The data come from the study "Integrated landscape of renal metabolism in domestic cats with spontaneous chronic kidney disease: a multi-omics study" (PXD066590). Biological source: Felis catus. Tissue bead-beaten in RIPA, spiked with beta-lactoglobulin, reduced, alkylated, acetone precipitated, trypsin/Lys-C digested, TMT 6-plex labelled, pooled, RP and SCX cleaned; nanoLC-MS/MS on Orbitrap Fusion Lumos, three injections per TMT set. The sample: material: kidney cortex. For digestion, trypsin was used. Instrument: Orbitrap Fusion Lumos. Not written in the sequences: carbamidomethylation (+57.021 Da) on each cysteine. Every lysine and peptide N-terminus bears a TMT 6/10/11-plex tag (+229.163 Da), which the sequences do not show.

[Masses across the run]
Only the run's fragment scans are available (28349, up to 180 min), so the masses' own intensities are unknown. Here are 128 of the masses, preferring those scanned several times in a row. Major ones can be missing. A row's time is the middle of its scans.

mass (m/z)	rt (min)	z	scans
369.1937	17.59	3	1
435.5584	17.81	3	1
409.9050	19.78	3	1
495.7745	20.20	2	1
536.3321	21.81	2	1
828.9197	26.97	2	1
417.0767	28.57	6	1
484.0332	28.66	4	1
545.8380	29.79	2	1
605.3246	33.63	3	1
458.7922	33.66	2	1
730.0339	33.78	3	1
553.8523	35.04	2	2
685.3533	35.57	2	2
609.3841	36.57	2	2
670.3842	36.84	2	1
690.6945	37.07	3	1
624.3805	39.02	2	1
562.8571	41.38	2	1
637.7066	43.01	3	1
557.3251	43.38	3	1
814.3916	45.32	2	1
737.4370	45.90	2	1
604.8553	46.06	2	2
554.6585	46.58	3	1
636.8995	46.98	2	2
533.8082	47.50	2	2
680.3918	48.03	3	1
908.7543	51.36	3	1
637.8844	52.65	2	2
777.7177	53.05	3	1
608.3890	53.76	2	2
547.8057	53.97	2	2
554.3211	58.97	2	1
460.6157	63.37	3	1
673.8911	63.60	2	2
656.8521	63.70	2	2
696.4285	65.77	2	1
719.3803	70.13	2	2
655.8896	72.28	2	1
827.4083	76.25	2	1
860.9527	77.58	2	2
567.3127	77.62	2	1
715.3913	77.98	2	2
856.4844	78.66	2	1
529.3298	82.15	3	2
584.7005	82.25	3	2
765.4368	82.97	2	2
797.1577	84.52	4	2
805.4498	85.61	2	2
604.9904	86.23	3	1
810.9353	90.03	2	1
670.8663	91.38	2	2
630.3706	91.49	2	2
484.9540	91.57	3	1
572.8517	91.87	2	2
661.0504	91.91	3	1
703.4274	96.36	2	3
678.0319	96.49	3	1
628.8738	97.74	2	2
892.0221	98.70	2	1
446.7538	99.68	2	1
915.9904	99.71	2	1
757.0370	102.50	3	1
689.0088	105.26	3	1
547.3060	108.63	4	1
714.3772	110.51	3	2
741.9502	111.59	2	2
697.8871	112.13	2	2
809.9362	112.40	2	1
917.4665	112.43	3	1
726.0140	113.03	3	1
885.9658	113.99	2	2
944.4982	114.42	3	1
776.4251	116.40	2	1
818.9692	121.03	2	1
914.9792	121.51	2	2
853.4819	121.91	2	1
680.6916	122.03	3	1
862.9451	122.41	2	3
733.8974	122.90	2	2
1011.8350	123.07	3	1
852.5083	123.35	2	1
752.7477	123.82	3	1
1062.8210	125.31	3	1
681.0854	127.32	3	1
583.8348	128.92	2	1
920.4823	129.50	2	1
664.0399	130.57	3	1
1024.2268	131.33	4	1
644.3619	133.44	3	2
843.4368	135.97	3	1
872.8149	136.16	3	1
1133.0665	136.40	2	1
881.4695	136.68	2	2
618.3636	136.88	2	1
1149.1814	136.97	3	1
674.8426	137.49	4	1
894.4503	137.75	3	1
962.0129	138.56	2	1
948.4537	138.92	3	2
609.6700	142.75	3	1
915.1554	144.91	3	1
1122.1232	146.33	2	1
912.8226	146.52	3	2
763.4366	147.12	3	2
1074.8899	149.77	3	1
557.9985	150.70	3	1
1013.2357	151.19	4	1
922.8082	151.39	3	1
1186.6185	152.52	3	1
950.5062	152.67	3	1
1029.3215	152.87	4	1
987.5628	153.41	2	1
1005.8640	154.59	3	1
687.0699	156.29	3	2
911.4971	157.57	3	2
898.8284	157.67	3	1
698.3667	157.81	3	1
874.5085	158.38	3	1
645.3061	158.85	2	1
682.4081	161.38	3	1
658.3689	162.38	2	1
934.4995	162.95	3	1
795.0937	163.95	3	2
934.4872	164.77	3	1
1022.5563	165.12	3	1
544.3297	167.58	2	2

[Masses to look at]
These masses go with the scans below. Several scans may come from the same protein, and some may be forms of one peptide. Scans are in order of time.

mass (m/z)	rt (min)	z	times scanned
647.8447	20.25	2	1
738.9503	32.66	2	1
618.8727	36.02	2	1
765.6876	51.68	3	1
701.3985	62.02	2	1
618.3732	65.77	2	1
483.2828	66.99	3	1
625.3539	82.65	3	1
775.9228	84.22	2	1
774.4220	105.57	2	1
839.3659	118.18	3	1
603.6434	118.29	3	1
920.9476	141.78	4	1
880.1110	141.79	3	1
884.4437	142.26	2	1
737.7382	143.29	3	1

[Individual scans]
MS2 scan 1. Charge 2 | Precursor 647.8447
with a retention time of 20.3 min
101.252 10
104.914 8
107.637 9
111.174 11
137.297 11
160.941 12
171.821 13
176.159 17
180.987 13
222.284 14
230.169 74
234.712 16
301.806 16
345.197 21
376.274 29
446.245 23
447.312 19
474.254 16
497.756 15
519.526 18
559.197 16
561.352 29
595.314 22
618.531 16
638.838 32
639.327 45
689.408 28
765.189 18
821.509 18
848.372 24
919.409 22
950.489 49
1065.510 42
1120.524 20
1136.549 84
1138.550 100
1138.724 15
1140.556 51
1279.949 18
Fragment matches: none
ID: no reliable match

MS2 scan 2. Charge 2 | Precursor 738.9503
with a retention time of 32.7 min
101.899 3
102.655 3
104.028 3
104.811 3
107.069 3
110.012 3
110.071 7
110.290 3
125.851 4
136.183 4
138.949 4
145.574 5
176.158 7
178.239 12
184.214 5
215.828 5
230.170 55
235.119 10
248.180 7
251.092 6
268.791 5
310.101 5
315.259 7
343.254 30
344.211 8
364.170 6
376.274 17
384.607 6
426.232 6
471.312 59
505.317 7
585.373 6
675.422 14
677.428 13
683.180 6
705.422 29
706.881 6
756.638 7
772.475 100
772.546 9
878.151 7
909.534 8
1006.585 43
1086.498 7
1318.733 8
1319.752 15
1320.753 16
Fragment matches:
y1	376.274
y2	505.317
y4	675.422
y5	772.475
y6	909.534
y7	1006.585
b1	343.254
b2	471.312
b4	705.422
b4-H2O^2	344.211
a1	315.259
a4	677.428
int. PH	235.119
imm H	110.071
intact tag	230.170
ID: LQPHPGLEK
Confidence in the match: secure

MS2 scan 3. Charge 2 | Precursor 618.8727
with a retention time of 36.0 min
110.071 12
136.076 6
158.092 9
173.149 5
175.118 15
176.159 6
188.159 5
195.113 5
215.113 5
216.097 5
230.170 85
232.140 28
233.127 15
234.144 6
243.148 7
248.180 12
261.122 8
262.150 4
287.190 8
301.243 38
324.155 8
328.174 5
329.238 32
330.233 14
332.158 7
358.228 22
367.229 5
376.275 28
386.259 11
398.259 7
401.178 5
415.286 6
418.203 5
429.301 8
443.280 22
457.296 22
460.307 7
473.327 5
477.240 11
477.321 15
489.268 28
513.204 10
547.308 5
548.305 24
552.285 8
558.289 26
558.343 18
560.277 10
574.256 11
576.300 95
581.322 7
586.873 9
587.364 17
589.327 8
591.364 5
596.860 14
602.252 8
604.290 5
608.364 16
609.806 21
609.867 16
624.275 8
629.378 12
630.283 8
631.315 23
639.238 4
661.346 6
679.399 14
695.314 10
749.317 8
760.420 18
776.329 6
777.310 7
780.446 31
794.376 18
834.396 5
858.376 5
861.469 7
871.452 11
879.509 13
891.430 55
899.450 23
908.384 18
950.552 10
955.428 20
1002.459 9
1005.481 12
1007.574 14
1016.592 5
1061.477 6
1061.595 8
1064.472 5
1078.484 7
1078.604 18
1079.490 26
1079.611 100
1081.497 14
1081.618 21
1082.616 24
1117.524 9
Fragment matches:
y1	376.275
y2	477.321
y3	608.364
y4	679.399
y5	780.446
y6	879.509
y7	950.552
b1	287.190
b2	358.228
b3	457.296
b4	558.343
b5	629.378
b6	760.420
b7	861.469
a2	330.233
a3	429.301
precursor-H2O^2	609.867
intact tag	230.170
ID: GAVTAMTK
Confidence in the match: secure

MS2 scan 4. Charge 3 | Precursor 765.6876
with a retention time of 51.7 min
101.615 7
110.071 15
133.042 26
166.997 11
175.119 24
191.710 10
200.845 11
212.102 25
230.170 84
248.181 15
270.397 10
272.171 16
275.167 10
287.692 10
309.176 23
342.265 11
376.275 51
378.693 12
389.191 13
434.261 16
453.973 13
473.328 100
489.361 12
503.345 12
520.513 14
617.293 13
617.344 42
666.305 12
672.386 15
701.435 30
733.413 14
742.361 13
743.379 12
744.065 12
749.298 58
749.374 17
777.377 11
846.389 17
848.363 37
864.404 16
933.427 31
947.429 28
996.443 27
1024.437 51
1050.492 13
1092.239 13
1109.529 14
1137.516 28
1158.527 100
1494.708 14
Fragment matches:
y1	175.119
y6	749.298
y7	848.363
y8	947.429
y10	1158.527
b4	617.344
b5	777.377
b6	864.404
b7	1024.437
b8	1137.516
b6-H2O	846.389
a5	749.374
a7	996.443
a8	1109.529
imm C(cam)	133.042
intact tag	230.170
ID: TTGQCSCLPNVVGQNCDR
Confidence in the match: secure

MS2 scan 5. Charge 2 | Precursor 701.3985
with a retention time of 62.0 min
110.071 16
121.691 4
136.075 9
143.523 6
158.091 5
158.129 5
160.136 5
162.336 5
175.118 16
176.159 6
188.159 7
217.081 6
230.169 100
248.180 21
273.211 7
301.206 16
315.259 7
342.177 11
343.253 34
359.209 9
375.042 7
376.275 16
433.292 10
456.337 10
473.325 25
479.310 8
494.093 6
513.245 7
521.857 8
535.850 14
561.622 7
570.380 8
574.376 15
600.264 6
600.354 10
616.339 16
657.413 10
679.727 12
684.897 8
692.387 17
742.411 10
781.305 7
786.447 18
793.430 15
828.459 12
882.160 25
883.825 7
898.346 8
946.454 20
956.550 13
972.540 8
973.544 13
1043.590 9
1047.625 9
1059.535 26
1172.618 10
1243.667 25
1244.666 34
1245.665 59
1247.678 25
Fragment matches:
y1	175.118
y6	616.339
y9	946.454
y10	1059.535
b1	343.253
b2	456.337
b3	570.380
b4	657.413
b5	786.447
b7	956.550
b8	1043.590
y1-NH3	158.091
y3-NH3	342.177
a1	315.259
precursor-H2O^2	692.387
intact tag	230.169
ID: LINSELGSPSR
Confidence in the match: secure

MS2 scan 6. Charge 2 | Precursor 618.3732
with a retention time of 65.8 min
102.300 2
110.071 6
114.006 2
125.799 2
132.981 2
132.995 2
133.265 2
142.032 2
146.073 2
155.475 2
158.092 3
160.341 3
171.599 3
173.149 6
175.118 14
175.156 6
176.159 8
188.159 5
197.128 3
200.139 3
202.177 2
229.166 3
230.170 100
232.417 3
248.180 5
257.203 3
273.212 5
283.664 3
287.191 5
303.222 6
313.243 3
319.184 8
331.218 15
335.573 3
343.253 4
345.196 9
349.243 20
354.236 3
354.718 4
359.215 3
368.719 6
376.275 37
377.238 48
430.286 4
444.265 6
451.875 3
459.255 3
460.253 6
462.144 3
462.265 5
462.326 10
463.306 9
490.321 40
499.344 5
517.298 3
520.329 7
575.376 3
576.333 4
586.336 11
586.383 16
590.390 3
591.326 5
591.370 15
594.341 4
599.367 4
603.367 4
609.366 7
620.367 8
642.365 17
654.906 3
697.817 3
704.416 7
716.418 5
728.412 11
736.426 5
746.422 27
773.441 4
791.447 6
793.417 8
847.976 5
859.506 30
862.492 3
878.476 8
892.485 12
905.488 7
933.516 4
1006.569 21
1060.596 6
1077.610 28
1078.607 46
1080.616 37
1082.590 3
Fragment matches:
y1	376.275
y2	463.306
y3	520.329
y5	746.422
y6	859.506
b1	377.238
b2	490.321
b4	716.418
b5	773.441
y4-H2O	599.367
y5-H2O	728.412
a1	349.243
a2	462.326
a3	591.370
precursor-H2O^2	609.366
intact tag	230.170
ID: FLEPGSK
Confidence in the match: probable

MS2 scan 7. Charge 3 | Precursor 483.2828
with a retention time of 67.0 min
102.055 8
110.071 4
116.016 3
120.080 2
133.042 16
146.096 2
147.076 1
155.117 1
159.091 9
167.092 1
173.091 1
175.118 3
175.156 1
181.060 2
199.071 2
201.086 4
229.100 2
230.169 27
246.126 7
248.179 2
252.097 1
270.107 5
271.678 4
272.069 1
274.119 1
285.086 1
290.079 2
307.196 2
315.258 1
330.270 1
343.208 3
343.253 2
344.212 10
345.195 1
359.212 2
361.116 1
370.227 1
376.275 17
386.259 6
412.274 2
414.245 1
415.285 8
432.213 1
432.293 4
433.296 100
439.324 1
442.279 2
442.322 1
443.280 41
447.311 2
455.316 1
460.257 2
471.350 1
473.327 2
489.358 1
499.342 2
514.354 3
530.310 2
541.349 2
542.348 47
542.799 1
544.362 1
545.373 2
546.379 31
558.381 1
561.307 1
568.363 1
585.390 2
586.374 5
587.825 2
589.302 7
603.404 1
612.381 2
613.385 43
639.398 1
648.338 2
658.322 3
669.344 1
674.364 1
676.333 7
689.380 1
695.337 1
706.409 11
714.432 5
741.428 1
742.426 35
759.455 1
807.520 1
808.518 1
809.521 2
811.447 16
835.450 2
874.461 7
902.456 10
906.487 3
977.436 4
Fragment matches:
y1	376.275
y2	433.296
y3	546.379
y4	706.409
y5	835.450
y6	906.487
b1	344.212
b2	443.280
b3	542.348
b4	613.385
b5	742.426
b6	902.456
y4-NH3	689.380
y4-NH3^2	345.195
a2	415.285
a3	514.354
a4	585.390
a5	714.432
a6	874.461
int. AE-CO	173.091
int. AE	201.086
int. CL-CO	246.126
int. EC-H2O	272.069
int. CL	274.119
int. EC	290.079
int. AEC	361.116
imm E	102.055
imm C(cam)	133.042
intact tag	230.169
ID: NVVAECLGK
Confidence in the match: secure

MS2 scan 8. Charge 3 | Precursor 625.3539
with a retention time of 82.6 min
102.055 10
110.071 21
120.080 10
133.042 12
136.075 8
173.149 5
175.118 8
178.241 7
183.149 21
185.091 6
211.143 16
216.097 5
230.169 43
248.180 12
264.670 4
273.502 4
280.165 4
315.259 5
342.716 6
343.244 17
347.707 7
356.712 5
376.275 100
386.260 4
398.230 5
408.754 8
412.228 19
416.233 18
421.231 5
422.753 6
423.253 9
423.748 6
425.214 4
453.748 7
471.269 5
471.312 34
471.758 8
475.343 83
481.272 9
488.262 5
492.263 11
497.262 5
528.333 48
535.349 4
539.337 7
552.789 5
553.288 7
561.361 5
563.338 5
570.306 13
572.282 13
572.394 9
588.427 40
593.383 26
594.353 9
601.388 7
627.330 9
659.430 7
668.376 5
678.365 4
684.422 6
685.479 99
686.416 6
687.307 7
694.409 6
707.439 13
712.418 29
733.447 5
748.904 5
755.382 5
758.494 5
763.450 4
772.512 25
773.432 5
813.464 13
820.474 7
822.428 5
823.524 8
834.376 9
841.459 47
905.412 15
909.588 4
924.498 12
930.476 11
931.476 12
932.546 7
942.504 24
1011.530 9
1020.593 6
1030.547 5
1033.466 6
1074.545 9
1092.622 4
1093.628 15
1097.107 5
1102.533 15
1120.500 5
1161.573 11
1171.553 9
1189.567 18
Fragment matches:
y1	376.275
y2	475.343
y3	588.427
y4	685.479
y4^2	343.244
y5	772.512
y6	932.546
b2	471.312
b3	528.333
b5	712.418
b6	841.459
b7	942.504
b8	1102.533
b9	1189.567
b5-H2O	694.409
b7-H2O	924.498
b9-H2O	1171.553
a1	315.259
a5	684.422
a6	813.464
a8	1074.545
a9	1161.573
int. PL-CO	183.149
int. PS	185.091
int. PL	211.143
imm E	102.055
imm C(cam)	133.042
intact tag	230.169
ID: LQGPSETCSPLVK
Confidence in the match: secure

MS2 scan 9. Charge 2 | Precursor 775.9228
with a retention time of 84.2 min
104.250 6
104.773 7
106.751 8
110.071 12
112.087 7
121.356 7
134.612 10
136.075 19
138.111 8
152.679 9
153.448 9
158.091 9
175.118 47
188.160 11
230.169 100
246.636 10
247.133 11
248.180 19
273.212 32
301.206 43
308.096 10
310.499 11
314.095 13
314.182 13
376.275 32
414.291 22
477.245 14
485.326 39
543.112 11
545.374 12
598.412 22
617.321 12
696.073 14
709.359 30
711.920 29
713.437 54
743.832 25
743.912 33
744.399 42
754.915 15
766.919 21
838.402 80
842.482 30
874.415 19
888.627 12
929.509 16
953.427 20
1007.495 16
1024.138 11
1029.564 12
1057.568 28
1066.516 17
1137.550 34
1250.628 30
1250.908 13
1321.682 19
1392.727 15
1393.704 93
Fragment matches:
y1	175.118
y6	709.359
y7	838.402
y8	953.427
y9	1066.516
y10	1137.550
y11	1250.628
b1	301.206
b2	414.291
b3	485.326
b4	598.412
b5	713.437
b6	842.482
b7	929.509
b8	1057.568
y1-NH3	158.091
y3-NH3	314.182
y4-NH3	477.245
a1	273.212
precursor-H2O^2	766.919
imm R-NH3	112.087
imm Y	136.075
intact tag	230.169
ID: ALALDESQYGVR
Confidence in the match: secure

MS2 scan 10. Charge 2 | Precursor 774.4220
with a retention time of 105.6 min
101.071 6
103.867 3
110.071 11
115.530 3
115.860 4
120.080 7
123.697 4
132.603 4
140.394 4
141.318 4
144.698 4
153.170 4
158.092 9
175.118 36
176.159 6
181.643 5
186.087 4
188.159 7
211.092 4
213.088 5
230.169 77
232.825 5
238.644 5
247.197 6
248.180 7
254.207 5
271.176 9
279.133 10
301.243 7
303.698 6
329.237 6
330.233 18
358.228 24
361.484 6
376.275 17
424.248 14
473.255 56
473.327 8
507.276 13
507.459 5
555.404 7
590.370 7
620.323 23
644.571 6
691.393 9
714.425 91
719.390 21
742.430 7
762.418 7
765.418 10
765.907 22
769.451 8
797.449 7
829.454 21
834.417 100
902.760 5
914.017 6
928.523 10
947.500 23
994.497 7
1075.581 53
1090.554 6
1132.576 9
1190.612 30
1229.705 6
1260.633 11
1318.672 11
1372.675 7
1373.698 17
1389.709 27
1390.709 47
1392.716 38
Fragment matches:
y1	175.118
y6	714.425
y7	829.454
y8	928.523
y10	1190.612
b1	358.228
b2	473.255
b3	620.323
b4	719.390
b5	834.417
b6	947.500
b8	1132.576
b9	1260.633
y1-NH3	158.092
y2-NH3	271.176
a1	330.233
a4	691.393
precursor-H2O^2	765.418
precursor-NH3^2	765.907
int. QG	186.087
imm Q	101.071
imm F	120.080
intact tag	230.169
ID: QDFVDLQGQLR
Confidence in the match: secure

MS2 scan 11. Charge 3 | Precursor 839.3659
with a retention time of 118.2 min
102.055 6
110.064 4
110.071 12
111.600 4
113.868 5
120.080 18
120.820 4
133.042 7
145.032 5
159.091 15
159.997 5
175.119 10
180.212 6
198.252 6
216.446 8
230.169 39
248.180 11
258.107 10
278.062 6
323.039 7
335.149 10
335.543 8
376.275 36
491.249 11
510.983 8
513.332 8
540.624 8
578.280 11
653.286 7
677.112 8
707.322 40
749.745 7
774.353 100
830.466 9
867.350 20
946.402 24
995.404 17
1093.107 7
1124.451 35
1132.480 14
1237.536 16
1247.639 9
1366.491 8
Fragment matches:
y1	175.119
y2	335.149
y6	774.353
y8	946.402
y9	1132.480
b2	491.249
b3	578.280
b4	707.322
b5	867.350
b6	995.404
b7	1124.451
b8	1237.536
int. QE	258.107
imm E	102.055
imm F	120.080
imm C(cam)	133.042
imm W	159.091
intact tag	230.169
ID: TCSECQELFWGDPNVECR
Confidence in the match: secure

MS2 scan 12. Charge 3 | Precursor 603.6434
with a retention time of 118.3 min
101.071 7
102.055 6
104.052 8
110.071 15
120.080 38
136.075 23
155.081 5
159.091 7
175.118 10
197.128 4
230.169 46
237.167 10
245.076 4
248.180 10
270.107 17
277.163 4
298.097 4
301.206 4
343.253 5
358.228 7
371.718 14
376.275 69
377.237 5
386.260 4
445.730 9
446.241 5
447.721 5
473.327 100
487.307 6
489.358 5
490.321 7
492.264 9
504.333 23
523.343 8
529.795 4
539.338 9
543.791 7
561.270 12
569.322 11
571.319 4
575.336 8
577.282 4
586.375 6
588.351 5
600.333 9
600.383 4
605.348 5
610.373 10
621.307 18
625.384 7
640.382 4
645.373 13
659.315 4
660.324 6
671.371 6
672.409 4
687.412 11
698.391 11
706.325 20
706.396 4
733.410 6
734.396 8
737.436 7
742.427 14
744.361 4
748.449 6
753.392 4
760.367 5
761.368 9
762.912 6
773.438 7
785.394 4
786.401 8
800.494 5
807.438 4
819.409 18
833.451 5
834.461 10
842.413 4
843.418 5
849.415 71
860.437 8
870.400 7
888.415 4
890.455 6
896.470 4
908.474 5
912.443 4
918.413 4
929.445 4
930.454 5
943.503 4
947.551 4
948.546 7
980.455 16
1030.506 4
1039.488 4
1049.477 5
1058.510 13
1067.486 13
Fragment matches:
y1	376.275
y2	473.327
y2^2	237.167
y3	588.351
y4	645.373
y5	742.427
y5^2	371.718
b1	377.237
b2	492.264
b3	621.307
b4	734.396
b5	849.415
b6	980.455
b7	1067.486
b7-H2O	1049.477
a4	706.396
a7	1039.488
int. PG	155.081
int. DE	245.076
int. PGD	270.107
imm E	102.055
imm M	104.052
imm F	120.080
intact tag	230.169
ID: FDELDMSPGDPK
Confidence in the match: secure

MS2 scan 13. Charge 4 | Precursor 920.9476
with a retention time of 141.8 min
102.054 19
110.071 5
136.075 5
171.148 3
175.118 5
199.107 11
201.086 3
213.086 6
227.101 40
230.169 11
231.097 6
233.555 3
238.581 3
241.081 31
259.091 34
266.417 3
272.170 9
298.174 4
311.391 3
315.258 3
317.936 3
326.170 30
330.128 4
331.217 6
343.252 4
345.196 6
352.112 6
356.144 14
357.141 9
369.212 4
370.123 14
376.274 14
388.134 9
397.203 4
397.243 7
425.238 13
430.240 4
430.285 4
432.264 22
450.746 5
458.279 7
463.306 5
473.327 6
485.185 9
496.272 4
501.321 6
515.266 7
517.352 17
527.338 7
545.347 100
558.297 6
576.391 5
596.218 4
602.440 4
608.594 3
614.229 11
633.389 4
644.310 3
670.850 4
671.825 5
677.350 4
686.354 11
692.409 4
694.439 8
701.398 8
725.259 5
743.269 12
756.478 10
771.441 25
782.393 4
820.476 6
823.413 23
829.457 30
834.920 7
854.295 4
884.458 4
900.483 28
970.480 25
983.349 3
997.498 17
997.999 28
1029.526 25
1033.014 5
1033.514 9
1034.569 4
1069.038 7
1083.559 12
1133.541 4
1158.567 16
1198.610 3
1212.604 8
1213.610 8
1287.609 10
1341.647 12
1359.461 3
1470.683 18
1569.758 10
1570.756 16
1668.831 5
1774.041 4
Fragment matches:
y1	175.118
y2	272.170
y4	430.240
y5	558.297
y6	686.354
y7	823.413
y8	970.480
y9	1083.559
y10	1212.604
y11	1341.647
y12	1470.683
y13	1569.758
y14	1668.831
y14^2	834.920
y15^2	884.458
y17^2	997.498
y18^2	1033.014
b1	331.217
b2	432.264
b3	545.347
b5	771.441
b6	900.483
b7	1029.526
b8	1158.567
b9	1287.609
b3-H2O	527.338
a3	517.352
int. TP	199.107
int. EA	201.086
int. PE	227.101
int. EE-CO	231.097
int. EE-H2O	241.081
int. EE	259.091
int. PEV	326.170
int. EEA	330.128
int. PEE	356.144
int. EEE-H2O	370.123
int. EEE	388.134
int. APEV	397.203
int. PEVV	425.238
int. PEEE	485.185
int. PEEEE	614.229
int. PEEEEE	743.269
imm E	102.054
imm H	110.071
intact tag	230.169
y17^2 isotope	997.999
y18^2 isotope	1033.514
y10 isotope	1213.610
y13 isotope	1570.756
ID: TTIPEEEEEEEAAPEVVVEEEIFHQQGTPR
Confidence in the match: secure

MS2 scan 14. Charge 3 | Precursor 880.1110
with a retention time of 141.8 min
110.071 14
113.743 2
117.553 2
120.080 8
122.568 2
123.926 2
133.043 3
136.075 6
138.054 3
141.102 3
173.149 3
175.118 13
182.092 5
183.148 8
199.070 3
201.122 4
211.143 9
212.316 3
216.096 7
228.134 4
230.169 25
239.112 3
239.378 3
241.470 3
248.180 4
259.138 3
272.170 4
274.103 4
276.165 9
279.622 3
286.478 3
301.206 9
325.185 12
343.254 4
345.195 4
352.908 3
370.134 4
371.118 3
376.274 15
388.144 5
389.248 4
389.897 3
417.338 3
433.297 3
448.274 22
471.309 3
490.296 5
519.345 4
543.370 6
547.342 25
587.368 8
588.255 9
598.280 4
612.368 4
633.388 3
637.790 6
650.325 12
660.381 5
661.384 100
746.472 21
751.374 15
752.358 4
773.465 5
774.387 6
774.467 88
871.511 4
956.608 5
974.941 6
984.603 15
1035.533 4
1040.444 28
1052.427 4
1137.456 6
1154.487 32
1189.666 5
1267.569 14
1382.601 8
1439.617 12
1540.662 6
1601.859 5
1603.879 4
Fragment matches:
y1	175.118
y2	276.165
y3	389.248
y4	490.296
y5	650.325
y6	751.374
y8	1040.444
y9	1154.487
y10	1267.569
y11	1382.601
y12	1439.617
y13	1540.662
b1	301.206
b2	448.274
b3	547.342
b4	661.384
b5	774.467
b6	871.511
b7	984.603
y2-NH3	259.138
y9-NH3	1137.456
a3	519.345
a4	633.388
a5	746.472
a7	956.608
int. LP-CO	183.148
int. LP	211.143
int. NT	216.096
int. NL	228.134
int. TGD	274.103
int. NLP	325.185
int. NTGD	388.144
int. PLNTGD	598.280
imm F	120.080
imm C(cam)	133.043
intact tag	230.169
ID: AFVNLPLNTGDLNCETCTITR
Confidence in the match: secure

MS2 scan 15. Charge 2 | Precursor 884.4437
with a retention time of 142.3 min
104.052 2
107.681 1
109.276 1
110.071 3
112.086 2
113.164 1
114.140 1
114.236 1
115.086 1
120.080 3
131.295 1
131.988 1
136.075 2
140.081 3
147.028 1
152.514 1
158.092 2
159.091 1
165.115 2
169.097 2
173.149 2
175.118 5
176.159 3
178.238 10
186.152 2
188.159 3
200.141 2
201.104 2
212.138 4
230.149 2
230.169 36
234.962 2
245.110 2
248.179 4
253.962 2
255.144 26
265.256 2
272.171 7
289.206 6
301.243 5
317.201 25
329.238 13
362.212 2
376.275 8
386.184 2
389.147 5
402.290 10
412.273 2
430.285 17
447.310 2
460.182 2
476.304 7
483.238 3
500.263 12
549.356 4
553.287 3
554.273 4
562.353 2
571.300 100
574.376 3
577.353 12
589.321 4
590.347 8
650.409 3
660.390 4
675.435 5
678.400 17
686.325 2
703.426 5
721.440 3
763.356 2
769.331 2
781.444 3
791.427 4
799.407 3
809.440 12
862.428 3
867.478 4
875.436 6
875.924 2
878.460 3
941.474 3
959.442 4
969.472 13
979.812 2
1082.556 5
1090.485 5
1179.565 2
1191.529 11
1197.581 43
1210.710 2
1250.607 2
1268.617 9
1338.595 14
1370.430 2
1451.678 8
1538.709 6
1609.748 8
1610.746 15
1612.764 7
Fragment matches:
y1	175.118
y2	272.171
y4	500.263
y5	571.300
y6	686.325
y7	799.407
y8	959.442
y9	1090.485
y10	1191.529
y11	1338.595
y12	1451.678
b1	317.201
b2	430.285
b3	577.353
b4	678.400
b5	809.440
b6	969.472
b7	1082.556
b8	1197.581
b9	1268.617
y1-NH3	158.092
y2-NH3	255.144
y3-NH3	386.184
y4-NH3	483.238
y5-NH3	554.273
b2-H2O	412.273
b4-H2O	660.390
b5-H2O	791.427
b8-H2O	1179.565
b9-H2O	1250.607
a1	289.206
a2	402.290
a3	549.356
a4	650.409
a5	781.444
a6	941.474
precursor-H2O^2	875.436
precursor-NH3^2	875.924
int. AP	169.097
int. CLD	389.147
int. CLDA	460.182
imm M	104.052
imm R-NH3	112.086
imm F	120.080
intact tag	230.169
ID: SIFTMCLDAPMPR
Confidence in the match: secure

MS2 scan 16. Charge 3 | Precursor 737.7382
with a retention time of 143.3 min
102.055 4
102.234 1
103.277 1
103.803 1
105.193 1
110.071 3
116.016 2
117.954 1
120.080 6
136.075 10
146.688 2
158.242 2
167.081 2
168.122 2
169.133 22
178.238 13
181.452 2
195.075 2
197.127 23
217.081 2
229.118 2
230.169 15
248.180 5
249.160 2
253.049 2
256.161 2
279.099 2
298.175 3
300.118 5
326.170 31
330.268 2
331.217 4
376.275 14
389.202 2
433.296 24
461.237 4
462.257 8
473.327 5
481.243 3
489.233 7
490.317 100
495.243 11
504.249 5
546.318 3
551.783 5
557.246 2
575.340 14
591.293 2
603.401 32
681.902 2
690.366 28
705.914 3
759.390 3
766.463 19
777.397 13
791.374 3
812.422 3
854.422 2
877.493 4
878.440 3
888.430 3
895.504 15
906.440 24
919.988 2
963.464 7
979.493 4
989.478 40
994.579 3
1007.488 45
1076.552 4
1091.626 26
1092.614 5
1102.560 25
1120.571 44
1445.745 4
Fragment matches:
y1	376.275
y2	433.296
y3	490.317
y4	603.401
y5	766.463
y6	895.504
y7	994.579
y8	1091.626
y8^2	546.318
b1	331.217
b2	462.257
b3	575.340
b4	690.366
b5	777.397
b6	906.440
b7	1007.488
b8	1120.571
b11	1445.745
y6-H2O	877.493
b5-H2O	759.390
b6-H2O	888.430
b7-H2O	989.478
b8-H2O	1102.560
a6	878.440
a7	979.493
int. PV-CO	169.133
int. PV	197.127
int. SE	217.081
int. ID	229.118
int. PVE	326.170
int. PVEY	489.233
imm E	102.055
imm Y	136.075
intact tag	230.169
ID: TMIDSETLPVEYLGGK
Confidence in the match: secure

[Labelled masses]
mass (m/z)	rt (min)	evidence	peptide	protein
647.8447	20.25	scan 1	not assigned	-
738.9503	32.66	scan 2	LQPHPGLEK	MLEC
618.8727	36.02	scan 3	GAVTAMTK	HSD17B14
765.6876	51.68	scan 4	TTGQCSCLPNVVGQNCDR	LAMB1
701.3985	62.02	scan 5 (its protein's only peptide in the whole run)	LINSELGSPSR	HSD17B4 (rests on one peptide)
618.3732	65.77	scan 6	FLEPGSK	GSTA4
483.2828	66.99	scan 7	NVVAECLGK	CAND1
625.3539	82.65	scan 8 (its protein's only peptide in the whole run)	LQGPSETCSPLVK	C2 domain-containing protein (A0ABI7WNX7) (rests on one peptide)
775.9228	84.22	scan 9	ALALDESQYGVR	HSD17B14
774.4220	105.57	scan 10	QDFVDLQGQLR	CRAT
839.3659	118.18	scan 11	TCSECQELFWGDPNVECR	LAMB1
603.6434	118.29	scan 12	FDELDMSPGDPK	TBC1D10A
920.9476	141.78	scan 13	TTIPEEEEEEEAAPEVVVEEEIFHQQGTPR	LMNB1
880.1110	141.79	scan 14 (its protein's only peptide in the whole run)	AFVNLPLNTGDLNCETCTITR	TMEM126A (rests on one peptide)
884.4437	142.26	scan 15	SIFTMCLDAPMPR	CRAT
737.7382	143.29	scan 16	TMIDSETLPVEYLGGK	CRAT

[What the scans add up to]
- Scans 3 and 9: 2 peptides of Hydroxysteroid 17-beta dehydrogenase 14 (HSD17B14, A0ABI8AA75). These scans cover residues 146-165 of its 257 residues.
- Scans 4 and 11: 2 peptides of Laminin subunit beta 1 (LAMB1, A0ABI7X5Y1). These scans cover residues 1050-1067 and 1113-1130 of its 1786 residues.
- Scans 10, 15 and 16: 3 peptides of Choline/carnitine acyltransferase domain-containing protein (CRAT, A0ABI7XV32). These scans cover residues 127-137, 151-166 and 282-294 of its 626 residues.